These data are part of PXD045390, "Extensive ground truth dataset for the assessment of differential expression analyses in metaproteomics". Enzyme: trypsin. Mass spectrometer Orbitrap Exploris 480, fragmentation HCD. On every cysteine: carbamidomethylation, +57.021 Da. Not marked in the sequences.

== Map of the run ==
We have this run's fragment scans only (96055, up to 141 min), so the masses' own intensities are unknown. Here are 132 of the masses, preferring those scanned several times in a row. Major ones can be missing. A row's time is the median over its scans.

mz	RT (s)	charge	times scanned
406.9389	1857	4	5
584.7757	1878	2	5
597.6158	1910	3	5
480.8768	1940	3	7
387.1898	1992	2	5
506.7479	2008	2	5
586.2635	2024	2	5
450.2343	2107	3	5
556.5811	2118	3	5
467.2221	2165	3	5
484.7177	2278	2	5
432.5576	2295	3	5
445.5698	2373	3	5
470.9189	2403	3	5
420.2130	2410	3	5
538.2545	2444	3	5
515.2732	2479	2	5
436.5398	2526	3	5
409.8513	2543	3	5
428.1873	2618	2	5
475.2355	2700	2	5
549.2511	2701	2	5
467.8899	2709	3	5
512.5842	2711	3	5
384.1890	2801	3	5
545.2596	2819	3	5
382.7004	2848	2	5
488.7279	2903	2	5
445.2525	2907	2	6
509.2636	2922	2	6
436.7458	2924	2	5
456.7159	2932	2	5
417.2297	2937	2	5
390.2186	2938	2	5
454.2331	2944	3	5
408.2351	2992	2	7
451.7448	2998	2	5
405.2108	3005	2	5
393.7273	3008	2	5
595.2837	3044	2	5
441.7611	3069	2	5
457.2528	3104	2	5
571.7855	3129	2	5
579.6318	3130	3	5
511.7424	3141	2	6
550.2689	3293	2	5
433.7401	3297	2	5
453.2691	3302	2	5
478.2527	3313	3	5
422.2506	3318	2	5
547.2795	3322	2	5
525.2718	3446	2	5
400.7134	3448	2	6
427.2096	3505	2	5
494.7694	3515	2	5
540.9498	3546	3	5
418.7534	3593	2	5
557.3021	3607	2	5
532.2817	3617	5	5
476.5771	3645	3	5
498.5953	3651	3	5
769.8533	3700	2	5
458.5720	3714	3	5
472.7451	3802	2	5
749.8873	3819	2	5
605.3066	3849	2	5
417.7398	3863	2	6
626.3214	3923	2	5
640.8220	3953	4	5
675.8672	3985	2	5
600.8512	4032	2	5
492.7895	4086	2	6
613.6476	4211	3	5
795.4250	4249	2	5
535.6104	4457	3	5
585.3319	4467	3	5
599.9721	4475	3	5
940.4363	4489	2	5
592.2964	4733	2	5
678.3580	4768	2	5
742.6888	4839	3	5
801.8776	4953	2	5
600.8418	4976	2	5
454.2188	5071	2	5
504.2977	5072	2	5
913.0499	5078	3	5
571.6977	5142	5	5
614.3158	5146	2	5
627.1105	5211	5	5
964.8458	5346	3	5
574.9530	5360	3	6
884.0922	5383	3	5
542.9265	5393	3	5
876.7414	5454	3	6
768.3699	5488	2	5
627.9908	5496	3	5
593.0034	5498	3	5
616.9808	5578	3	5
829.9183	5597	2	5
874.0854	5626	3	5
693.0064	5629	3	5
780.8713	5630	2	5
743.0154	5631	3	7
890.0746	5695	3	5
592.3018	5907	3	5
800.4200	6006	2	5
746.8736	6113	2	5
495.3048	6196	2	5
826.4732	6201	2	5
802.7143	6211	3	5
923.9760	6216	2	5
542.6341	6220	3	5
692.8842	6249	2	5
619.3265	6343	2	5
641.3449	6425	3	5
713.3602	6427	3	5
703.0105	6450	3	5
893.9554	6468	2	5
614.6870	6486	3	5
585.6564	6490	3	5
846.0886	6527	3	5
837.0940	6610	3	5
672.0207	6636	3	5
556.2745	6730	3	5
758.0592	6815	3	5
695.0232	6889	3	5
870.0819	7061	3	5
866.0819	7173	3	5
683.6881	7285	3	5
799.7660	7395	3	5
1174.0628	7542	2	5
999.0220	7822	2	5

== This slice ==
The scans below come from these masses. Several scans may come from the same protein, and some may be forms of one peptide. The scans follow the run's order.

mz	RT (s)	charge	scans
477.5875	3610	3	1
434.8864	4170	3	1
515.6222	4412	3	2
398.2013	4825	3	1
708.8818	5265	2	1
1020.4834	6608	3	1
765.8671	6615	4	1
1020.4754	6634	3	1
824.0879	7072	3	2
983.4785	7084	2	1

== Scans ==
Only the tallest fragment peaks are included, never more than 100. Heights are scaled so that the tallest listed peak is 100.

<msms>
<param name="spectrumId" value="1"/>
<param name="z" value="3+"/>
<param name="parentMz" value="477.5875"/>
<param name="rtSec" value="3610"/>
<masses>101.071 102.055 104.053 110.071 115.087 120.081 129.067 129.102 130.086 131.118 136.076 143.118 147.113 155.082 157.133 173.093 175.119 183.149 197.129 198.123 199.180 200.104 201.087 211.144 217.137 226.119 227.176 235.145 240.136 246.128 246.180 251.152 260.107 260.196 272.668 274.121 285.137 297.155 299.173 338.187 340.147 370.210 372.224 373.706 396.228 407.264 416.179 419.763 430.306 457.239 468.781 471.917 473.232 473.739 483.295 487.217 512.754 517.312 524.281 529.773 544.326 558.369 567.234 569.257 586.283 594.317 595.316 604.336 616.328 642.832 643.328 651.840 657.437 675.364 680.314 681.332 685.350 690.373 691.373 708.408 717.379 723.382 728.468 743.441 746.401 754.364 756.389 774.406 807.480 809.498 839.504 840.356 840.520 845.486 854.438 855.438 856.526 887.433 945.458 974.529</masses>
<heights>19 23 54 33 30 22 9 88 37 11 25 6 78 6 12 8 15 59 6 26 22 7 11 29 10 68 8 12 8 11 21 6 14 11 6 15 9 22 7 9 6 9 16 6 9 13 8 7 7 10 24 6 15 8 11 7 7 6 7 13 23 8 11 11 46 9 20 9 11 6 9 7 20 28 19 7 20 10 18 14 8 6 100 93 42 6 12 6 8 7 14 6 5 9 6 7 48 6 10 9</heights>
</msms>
Proposed sequence: KQAEEVAMHFLK
ID confidence: very high, 99%
Ions assigned:
- 101.071: imm Q
- 102.055: imm E
- 104.053: imm M
- 110.071: imm H
- 120.081: b2-H2O(2+)
- 129.102: y1-H2O
- 130.086: y1-NH3
- 147.113: y1
- 240.136: b2-NH3
- 260.196: y2
- 272.668: y4(2+)
- 285.137: b5-NH3(2+)
- 338.187: y5(2+)
- 340.147: int. AMH
- 373.706: y6(2+)
- 407.264: y3
- 416.179: int. MHF
- 457.239: b4
- 471.917: prec-NH3(3+)
- 487.217: int. AMHF
- 512.754: b9(2+)
- 544.326: y4
- 569.257: b5-NH3
- 586.283: b5
- 642.832: b11(2+)
- 643.328: y11-NH3(2+)
- 651.840: y11(2+)
- 675.364: y5
- 685.350: b6
- 746.401: y6
- 756.389: b7
- 845.486: y7
- 887.433: b8
- 974.529: y8

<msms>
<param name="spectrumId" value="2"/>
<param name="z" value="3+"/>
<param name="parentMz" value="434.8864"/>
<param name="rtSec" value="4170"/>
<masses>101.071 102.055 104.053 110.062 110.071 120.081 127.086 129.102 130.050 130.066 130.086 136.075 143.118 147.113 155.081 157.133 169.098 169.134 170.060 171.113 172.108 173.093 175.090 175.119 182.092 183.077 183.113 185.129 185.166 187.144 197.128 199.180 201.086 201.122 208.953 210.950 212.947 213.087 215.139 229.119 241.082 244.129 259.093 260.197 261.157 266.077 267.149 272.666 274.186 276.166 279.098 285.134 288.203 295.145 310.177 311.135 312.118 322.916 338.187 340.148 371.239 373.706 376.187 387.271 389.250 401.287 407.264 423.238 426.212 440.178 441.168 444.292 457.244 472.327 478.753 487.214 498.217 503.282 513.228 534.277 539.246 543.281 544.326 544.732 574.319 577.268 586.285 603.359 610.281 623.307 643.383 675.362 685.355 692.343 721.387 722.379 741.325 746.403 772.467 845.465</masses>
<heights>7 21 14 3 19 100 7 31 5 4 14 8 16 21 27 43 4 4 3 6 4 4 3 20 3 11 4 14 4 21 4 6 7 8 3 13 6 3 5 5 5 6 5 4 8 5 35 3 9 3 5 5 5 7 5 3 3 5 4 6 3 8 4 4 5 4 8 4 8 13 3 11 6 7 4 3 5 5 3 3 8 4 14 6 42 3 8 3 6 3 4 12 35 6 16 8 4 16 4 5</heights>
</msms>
Compared with scan 1, this peptide measures about 128.10 Da lighter. The peaks in common include that scan's y2, y3, y4, y4(2+), y5, y5(2+), y6 and y6(2+).
Proposed sequence: QAEEVAMHFLK
ID confidence: very high, 99%
Ions assigned:
- 101.071: a1
- 102.055: imm E
- 104.053: imm M
- 110.071: imm H
- 120.081: imm F
- 129.102: y1-H2O
- 130.086: y1-NH3
- 147.113: y1
- 172.108: a2
- 182.092: b2-H2O
- 183.077: b2-NH3
- 260.197: y2
- 272.666: y4(2+)
- 311.135: b3-H2O
- 312.118: b3-NH3
- 338.187: y5(2+)
- 373.706: y6(2+)
- 407.264: y3
- 423.238: y7(2+)
- 440.178: b4-H2O
- 441.168: b4-NH3
- 478.753: y8-H2O(2+)
- 487.214: int. AMHF
- 513.228: b9-H2O(2+)
- 539.246: b5-H2O
- 543.281: y9-H2O(2+)
- 544.326: y4
- 610.281: b6-H2O
- 675.362: y5
- 741.325: b7-H2O
- 746.403: y6
- 845.465: y7

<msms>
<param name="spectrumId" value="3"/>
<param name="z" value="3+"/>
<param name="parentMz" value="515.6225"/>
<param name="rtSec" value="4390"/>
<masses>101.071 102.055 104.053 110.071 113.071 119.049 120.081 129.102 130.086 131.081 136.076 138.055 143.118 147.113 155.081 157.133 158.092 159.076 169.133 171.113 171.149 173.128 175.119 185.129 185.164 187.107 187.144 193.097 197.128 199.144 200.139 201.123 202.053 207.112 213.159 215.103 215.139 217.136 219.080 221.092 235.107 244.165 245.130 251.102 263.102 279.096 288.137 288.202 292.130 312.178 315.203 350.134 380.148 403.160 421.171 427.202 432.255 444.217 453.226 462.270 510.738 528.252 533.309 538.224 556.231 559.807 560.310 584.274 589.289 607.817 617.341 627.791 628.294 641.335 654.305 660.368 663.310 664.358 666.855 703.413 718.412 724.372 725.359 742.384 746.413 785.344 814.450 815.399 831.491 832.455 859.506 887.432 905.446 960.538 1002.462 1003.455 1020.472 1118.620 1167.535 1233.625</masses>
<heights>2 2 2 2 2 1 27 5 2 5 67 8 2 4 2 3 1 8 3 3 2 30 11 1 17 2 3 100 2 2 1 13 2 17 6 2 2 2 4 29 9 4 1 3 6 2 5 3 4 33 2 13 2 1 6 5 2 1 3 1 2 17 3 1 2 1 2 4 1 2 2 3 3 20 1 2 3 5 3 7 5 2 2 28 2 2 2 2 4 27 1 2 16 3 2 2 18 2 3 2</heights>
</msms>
Proposed sequence: IVVDGTELTNDLKK
ID confidence: high, 90%
Ions assigned:
- 102.055: imm E
- 129.102: y1-H2O
- 130.086: y1-NH3
- 147.113: y1
- 185.164: a2
- 213.159: b2
- 559.807: y10(2+)
- 560.310: y10(2+) 13C
- 666.855: y12(2+)
- 718.412: y6
- 831.491: y7
- 960.538: y8
- 1118.620: y10
- 1233.625: y11
Another precursor seems to contribute: GYASFDYTLTDHR (3+, m/z 515.90): y1 175.119, b2 221.092, b3 292.130, y2 312.178, y3 427.202, y4 528.252, y5 641.335, y6 742.384, y7 905.446, y8 1020.472

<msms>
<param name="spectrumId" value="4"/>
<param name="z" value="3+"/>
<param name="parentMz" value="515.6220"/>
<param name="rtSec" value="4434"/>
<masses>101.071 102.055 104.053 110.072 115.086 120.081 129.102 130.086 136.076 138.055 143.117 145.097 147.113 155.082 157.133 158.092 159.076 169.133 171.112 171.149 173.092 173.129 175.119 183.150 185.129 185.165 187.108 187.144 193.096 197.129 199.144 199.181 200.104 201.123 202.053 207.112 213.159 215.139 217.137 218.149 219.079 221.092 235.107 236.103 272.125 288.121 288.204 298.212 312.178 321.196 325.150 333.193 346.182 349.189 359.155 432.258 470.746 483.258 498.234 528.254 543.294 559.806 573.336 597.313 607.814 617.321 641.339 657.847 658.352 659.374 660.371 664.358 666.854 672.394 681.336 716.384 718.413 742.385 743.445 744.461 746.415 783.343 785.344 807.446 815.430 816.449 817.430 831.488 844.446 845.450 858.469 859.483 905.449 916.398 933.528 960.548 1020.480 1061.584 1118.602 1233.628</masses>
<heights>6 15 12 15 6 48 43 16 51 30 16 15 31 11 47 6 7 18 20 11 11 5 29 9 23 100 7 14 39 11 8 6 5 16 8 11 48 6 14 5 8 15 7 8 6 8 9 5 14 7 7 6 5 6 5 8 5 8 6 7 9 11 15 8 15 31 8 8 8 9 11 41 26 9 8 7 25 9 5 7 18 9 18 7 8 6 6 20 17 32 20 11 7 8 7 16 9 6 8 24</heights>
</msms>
Same precursor as scan 3. Recurring here: that scan's y1, y6, y7, y8, y10, y10(2+), y11 and y12(2+).
Proposed sequence: IVVDGTELTNDLKK
ID confidence: very high, 99%
Ions assigned:
- 102.055: imm E
- 129.102: y1-H2O
- 130.086: y1-NH3
- 147.113: y1
- 185.165: a2
- 213.159: b2
- 272.125: int. VDG
- 288.121: int. GTE
- 559.806: y10(2+)
- 617.321: y11(2+)
- 657.847: y12-H2O(2+)
- 658.352: y12-H2O(2+) 13C
- 666.854: y12(2+)
- 716.384: y13(2+)
- 718.413: y6
- 831.488: y7
- 960.548: y8
- 1061.584: y9
- 1118.602: y10
- 1233.628: y11
Another precursor seems to contribute: GYASFDYTLTDHR (3+, m/z 515.90): y1 175.119, b2 221.092, y2 312.178, y4 528.254, y5 641.339, y6 742.385, y7 905.449, y8 1020.480

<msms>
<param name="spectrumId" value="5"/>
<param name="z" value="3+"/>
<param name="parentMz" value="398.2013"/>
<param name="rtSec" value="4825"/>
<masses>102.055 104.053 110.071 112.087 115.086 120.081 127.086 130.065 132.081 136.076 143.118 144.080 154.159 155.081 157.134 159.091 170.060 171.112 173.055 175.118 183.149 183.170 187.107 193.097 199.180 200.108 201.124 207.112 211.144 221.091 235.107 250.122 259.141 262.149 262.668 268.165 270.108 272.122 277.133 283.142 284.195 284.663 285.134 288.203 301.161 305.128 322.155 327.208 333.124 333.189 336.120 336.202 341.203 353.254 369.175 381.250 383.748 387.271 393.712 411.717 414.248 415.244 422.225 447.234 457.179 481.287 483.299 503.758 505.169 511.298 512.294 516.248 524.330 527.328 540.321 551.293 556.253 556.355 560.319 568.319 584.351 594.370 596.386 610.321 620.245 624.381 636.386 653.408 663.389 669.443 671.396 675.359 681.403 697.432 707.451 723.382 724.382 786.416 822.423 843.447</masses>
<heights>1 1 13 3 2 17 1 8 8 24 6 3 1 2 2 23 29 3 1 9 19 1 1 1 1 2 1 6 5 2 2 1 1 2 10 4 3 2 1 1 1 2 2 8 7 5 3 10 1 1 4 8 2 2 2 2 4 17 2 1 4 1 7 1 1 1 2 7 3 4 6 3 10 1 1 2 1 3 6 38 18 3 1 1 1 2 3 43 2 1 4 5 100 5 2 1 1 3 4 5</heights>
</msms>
Proposed sequence: WYGDFHVLR
ID confidence: very high, 99%
Ions assigned:
- 110.071: imm H
- 112.087: imm R-NH3
- 120.081: imm F
- 136.076: imm Y
- 159.091: imm W
- 175.118: y1
- 262.668: y4(2+)
- 288.203: y2
- 322.155: a2
- 336.120: int. YGD
- 336.202: y5(2+)
- 387.271: y3
- 393.712: y6(2+)
- 422.225: y7(2+)
- 457.179: int. GDFH
- 503.758: y8(2+)
- 524.330: y4
- 671.396: y5
- 786.416: y6
- 843.447: y7

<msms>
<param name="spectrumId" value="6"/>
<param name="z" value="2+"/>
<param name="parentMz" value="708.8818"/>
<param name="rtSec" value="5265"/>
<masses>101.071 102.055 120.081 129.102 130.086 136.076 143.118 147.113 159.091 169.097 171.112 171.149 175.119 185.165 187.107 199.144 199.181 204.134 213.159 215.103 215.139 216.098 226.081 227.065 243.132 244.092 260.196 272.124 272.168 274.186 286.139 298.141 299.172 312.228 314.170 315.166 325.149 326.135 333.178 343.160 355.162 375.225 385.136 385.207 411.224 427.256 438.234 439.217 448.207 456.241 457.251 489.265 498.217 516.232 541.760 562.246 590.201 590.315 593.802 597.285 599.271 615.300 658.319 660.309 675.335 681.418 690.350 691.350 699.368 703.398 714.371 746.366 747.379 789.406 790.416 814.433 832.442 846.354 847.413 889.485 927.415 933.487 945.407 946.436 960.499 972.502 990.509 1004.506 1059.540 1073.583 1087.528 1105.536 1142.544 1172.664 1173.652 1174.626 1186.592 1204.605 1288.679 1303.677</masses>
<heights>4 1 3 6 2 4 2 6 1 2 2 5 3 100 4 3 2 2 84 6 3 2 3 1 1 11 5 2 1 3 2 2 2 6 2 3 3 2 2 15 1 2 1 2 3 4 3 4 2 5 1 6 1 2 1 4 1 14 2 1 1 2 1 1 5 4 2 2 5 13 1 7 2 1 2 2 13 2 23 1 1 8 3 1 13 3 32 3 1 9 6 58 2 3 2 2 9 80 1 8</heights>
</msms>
Relative to scan 4, the neutral mass is about 128.10 Da lighter. Shared peaks include scan 4's b2 and y1. Moved by the same mass: scan 4's y6 to 590.315 (y5 here), y7 to 703.398 (y6 here), y8 to 832.442 (y7 here), y9 to 933.487 (y8 here), y10 to 990.509 (y9 here).
Proposed sequence: IVVDGTELTNDLK
ID confidence: very high, 99%
Ions assigned:
- 102.055: imm E
- 129.102: y1-H2O
- 130.086: y1-NH3
- 147.113: y1
- 171.149: int. VV-CO
- 185.165: a2
- 187.107: int. VD-CO
- 199.144: int. VV
- 213.159: b2
- 215.103: int. VD
- 215.139: int. LT
- 216.098: int. TN
- 243.132: int. EL
- 260.196: y2
- 272.124: int. VDG
- 312.228: b3
- 314.170: int. VVD
- 343.160: int. NDL
- 375.225: y3
- 427.256: b4
- 489.265: y4
- 590.315: y5
- 593.802: y11-H2O(2+)
- 703.398: y6
- 714.371: b7
- 814.433: y7-H2O
- 832.442: y7
- 933.487: y8
- 972.502: y9-H2O
- 990.509: y9
- 1087.528: y10-H2O
- 1105.536: y10
- 1186.592: y11-H2O
- 1204.605: y11
- 1303.677: y12

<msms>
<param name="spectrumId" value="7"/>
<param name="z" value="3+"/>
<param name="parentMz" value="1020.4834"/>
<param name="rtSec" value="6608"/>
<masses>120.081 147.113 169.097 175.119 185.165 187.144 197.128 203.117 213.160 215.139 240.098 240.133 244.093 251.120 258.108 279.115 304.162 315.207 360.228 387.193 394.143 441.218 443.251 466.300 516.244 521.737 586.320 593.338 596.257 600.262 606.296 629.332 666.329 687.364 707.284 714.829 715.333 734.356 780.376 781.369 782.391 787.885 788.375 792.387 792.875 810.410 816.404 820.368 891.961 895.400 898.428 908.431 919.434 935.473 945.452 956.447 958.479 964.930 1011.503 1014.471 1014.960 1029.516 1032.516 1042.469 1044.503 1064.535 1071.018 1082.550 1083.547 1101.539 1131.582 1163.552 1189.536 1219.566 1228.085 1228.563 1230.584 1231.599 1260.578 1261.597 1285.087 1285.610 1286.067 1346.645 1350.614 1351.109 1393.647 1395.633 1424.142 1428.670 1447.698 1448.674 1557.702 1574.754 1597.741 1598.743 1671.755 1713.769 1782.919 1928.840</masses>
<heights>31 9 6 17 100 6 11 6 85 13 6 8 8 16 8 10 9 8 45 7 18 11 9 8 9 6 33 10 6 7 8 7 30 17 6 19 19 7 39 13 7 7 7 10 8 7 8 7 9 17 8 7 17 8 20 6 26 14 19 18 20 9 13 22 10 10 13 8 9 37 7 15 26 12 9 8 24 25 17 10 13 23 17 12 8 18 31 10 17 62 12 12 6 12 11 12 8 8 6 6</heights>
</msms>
Proposed sequence: VIFMDQGQIVEQNEPAAFFDNPQHER
ID confidence: very high, 99%
Ions assigned:
- 120.081: imm F
- 169.097: int. PA
- 175.119: y1
- 185.165: a2
- 213.160: b2
- 240.098: int. EQ-H2O
- 240.133: int. PAA
- 244.093: int. DQ
- 251.120: int. FM-CO
- 258.108: int. EQ
- 279.115: int. FM
- 304.162: y2
- 360.228: b3
- 394.143: int. FMD
- 441.218: y3
- 521.737: y8(2+)
- 606.296: b5
- 666.329: y5
- 714.829: y12(2+)
- 715.333: y12(2+) 13C
- 734.356: b6
- 780.376: y6
- 895.400: y7
- 919.434: b8
- 964.930: y16(2+)
- 1014.471: y17(2+)
- 1032.516: b9
- 1042.469: y8
- 1071.018: y18(2+)
- 1131.582: b10
- 1163.552: y20(2+)
- 1189.536: y9
- 1260.578: y10
- 1285.087: y22(2+)
- 1350.614: y23(2+)
- 1351.109: y23(2+) 13C
- 1424.142: y24(2+)
- 1428.670: y12
- 1557.702: y13
- 1671.755: y14
- 1928.840: y16
Another precursor seems to contribute: ITLDGFYEGVEETPDNIK (2+, m/z 1020.49): y1 147.113, b2 215.139, b4 443.251, y5 586.320, y6 687.364, y7 816.404, y8 945.452, y10 1101.539, y11 1230.584, y12 1393.647, y14 1597.741

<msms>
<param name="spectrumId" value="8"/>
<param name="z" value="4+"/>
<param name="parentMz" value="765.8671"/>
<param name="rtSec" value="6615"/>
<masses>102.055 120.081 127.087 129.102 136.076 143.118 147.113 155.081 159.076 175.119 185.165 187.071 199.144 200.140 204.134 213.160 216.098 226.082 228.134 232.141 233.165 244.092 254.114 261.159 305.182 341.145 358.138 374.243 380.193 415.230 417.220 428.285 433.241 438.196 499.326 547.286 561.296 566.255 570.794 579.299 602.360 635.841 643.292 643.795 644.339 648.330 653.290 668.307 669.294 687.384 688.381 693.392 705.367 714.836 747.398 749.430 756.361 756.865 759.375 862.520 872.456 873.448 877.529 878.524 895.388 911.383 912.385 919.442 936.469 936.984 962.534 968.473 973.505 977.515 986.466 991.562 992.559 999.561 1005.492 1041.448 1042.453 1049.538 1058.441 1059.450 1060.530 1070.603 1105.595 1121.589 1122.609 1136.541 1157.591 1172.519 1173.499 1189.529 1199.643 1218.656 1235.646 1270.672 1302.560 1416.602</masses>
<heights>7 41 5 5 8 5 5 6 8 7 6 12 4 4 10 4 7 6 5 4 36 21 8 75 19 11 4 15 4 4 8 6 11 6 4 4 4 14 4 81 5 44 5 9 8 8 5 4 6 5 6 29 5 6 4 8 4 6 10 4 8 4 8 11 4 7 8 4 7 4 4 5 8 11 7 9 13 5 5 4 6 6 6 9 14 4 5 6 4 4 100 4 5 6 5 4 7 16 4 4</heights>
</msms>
Proposed sequence: VIFMDQGQIVEQNEPAAFFDNPQHER as its M+1 isotope
ID confidence: very low, 35%
Ions assigned:
- 102.055: imm E
- 120.081: imm F
- 175.119: y1
- 185.165: a2
- 213.160: b2
- 648.330: y5-H2O
- 714.836: y12(2+)
- 895.388: y7
- 919.442: b8
- 1042.453: y8
- 1172.519: y9-NH3
- 1189.529: y9

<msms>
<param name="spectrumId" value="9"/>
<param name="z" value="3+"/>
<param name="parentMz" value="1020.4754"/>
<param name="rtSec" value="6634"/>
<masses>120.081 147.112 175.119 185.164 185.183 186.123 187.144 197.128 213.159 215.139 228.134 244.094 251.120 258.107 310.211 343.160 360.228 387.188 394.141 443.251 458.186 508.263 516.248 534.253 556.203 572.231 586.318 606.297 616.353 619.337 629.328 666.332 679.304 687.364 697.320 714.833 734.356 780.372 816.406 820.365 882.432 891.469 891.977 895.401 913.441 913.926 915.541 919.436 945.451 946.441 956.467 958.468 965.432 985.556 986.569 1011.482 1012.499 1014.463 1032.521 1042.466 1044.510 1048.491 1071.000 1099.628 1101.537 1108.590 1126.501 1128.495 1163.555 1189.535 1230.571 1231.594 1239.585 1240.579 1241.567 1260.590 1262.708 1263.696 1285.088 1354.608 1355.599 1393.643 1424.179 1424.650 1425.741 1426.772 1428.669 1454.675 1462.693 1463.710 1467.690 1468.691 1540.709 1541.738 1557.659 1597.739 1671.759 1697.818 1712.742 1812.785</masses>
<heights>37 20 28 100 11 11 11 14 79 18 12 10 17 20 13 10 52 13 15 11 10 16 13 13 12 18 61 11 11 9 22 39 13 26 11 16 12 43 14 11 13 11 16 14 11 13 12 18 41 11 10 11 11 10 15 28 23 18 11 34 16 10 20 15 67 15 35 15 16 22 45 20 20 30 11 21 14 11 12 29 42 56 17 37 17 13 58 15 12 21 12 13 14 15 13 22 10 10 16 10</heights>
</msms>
The same precursor as scan 7 and at about the same time. The peaks in common include scan 7's y10, y12, y12(2+), y14, y17(2+), y18(2+), y20(2+) and y22(2+).
Proposed sequence: VIFMDQGQIVEQNEPAAFFDNPQHER
ID confidence: high, 90%
Ions assigned:
- 120.081: imm F
- 175.119: y1
- 185.164: a2
- 213.159: b2
- 360.228: b3
- 394.141: int. FMD
- 606.297: b5
- 666.332: y5
- 714.833: y12(2+)
- 734.356: b6
- 780.372: y6
- 895.401: y7
- 919.436: b8
- 1014.463: y17(2+)
- 1032.521: b9
- 1042.466: y8
- 1071.000: y18(2+)
- 1126.501: y19-NH3(2+)
- 1163.555: y20(2+)
- 1189.535: y9
- 1260.590: y10
- 1285.088: y22(2+)
- 1428.669: y12
- 1540.709: y13-NH3
- 1671.759: y14
Another precursor seems to contribute: ITLDGFYEGVEETPDNIK (2+, m/z 1020.49): y1 147.112, b2 215.139, b4 443.251, y5 586.318, y6 687.364, y7 816.406, y8 945.451, y10 1101.537, y12 1393.643, b13 1454.675, y14 1597.739

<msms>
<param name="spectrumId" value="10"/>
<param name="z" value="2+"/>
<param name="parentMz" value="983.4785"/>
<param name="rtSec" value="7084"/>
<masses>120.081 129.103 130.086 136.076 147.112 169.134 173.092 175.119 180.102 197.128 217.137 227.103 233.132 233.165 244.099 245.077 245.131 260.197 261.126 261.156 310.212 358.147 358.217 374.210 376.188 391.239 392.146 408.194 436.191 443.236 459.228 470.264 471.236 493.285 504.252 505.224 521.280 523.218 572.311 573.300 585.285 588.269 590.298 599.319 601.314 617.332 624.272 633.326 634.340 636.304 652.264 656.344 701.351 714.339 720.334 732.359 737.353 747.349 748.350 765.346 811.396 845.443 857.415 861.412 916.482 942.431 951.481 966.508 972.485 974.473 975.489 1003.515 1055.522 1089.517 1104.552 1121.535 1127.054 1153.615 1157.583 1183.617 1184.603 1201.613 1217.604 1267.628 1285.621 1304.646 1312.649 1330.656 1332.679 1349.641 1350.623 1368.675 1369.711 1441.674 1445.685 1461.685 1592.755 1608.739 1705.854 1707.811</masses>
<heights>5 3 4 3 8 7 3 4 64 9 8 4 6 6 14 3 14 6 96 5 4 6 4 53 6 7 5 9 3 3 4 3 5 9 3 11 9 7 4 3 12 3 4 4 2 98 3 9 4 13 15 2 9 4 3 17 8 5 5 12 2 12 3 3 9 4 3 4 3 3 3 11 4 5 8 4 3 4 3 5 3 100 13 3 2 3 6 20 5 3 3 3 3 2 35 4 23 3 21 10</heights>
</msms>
Proposed sequence: IM(ox)LFDEPTSALDPEMIK
ID confidence: very high, 99%
Ions assigned:
- 120.081: imm F
- 129.103: y1-H2O
- 130.086: y1-NH3
- 147.112: y1
- 197.128: b2-CH4SO
- 217.137: int. MI-CO
- 227.103: int. EP
- 233.132: a2
- 245.077: int. DE
- 245.131: int. MI
- 260.197: y2
- 261.126: b2
- 310.212: b3-CH4SO
- 374.210: b3
- 376.188: int. LFD
- 391.239: y3
- 392.146: int. FDE
- 408.194: int. M(ox)LF
- 470.264: int. PTSAL
- 493.285: a4
- 521.280: b4
- 572.311: b5-CH4SO
- 585.285: int. PTSALD
- 599.319: y5-H2O
- 601.314: y11(2+)
- 617.332: y5
- 636.304: b5
- 701.351: b6-CH4SO
- 732.359: y6
- 737.353: a6
- 765.346: b6
- 845.443: y7
- 916.482: y8
- 951.481: prec-CH4SO(2+)
- 974.473: prec-H2O(2+)
- 1003.515: y9
- 1104.552: y10
- 1183.617: y11-H2O
- 1201.613: y11
- 1312.649: y12-H2O
- 1330.656: y12
- 1349.641: b12
- 1445.685: y13
- 1592.755: y14
- 1705.854: y15

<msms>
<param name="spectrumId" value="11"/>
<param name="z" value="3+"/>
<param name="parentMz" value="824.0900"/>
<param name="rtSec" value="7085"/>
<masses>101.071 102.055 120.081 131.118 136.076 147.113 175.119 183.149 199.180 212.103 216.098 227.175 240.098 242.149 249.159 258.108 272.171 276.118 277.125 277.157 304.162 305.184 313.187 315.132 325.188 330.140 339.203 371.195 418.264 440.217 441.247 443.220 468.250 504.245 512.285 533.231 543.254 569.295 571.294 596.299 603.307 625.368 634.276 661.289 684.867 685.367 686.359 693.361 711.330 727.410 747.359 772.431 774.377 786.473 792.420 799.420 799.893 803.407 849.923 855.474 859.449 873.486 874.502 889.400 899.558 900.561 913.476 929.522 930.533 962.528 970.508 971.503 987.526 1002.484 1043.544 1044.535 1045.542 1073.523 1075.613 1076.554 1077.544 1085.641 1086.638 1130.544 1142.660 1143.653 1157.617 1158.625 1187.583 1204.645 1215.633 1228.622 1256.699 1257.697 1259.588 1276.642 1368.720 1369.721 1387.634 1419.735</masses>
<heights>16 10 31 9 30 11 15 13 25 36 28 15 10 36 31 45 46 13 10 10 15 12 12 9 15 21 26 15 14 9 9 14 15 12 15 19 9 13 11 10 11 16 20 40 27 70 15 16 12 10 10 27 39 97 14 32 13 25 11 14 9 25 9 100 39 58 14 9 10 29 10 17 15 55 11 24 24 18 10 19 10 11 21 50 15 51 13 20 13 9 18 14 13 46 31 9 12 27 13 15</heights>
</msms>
Proposed sequence: LQAQALFTPLQEGAIDIQNDER
ID confidence: very high, 99%
Ions assigned:
- 101.071: imm Q
- 102.055: imm E
- 120.081: imm F
- 175.119: y1
- 240.098: int. EGA-H2O
- 242.149: b2
- 258.108: int. EGA
- 304.162: y2
- 313.187: b3
- 315.132: int. QEG
- 339.203: int. PLQ
- 371.195: int. LQE
- 441.247: b4
- 512.285: b5
- 533.231: y4
- 625.368: b6
- 661.289: y5
- 772.431: b7
- 774.377: y6
- 849.923: y15(2+)
- 855.474: b8-H2O
- 873.486: b8
- 889.400: y7
- 1002.484: y8
- 1073.523: y9
- 1130.544: y10
- 1259.588: y11
- 1387.634: y12

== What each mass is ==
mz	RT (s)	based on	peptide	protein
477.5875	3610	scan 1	KQAEEVAMHFLK	aapP
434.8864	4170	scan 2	QAEEVAMHFLK	aapP
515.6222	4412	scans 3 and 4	IVVDGTELTNDLKK	aapP
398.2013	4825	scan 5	WYGDFHVLR	aapP
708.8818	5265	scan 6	IVVDGTELTNDLK	aapP
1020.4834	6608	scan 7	VIFMDQGQIVEQNEPAAFFDNPQHER	aapP
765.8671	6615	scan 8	VIFMDQGQIVEQNEPAAFFDNPQHER as its M+1 isotope (only a guess)	aapP, if the peptide is right
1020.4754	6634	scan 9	VIFMDQGQIVEQNEPAAFFDNPQHER	aapP
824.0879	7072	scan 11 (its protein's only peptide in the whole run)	LQAQALFTPLQEGAIDIQNDER	Transmembrane protein (Q1MG86) (rests on one peptide)
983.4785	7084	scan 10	IM(ox)LFDEPTSALDPEMIK	aapP

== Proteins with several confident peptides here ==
- Scans 1, 2, 3, 4, 5, 6, 7, 9 and 10: 7 peptides of General L-amino acid transport ATP-binding protein AapP (aapP, Q52815, Rhizobium johnstonii). These scans cover residues 26-34, 74-87, 127-138, 173-189 and 222-247 of its 257 residues. Scan 8 may belong here too.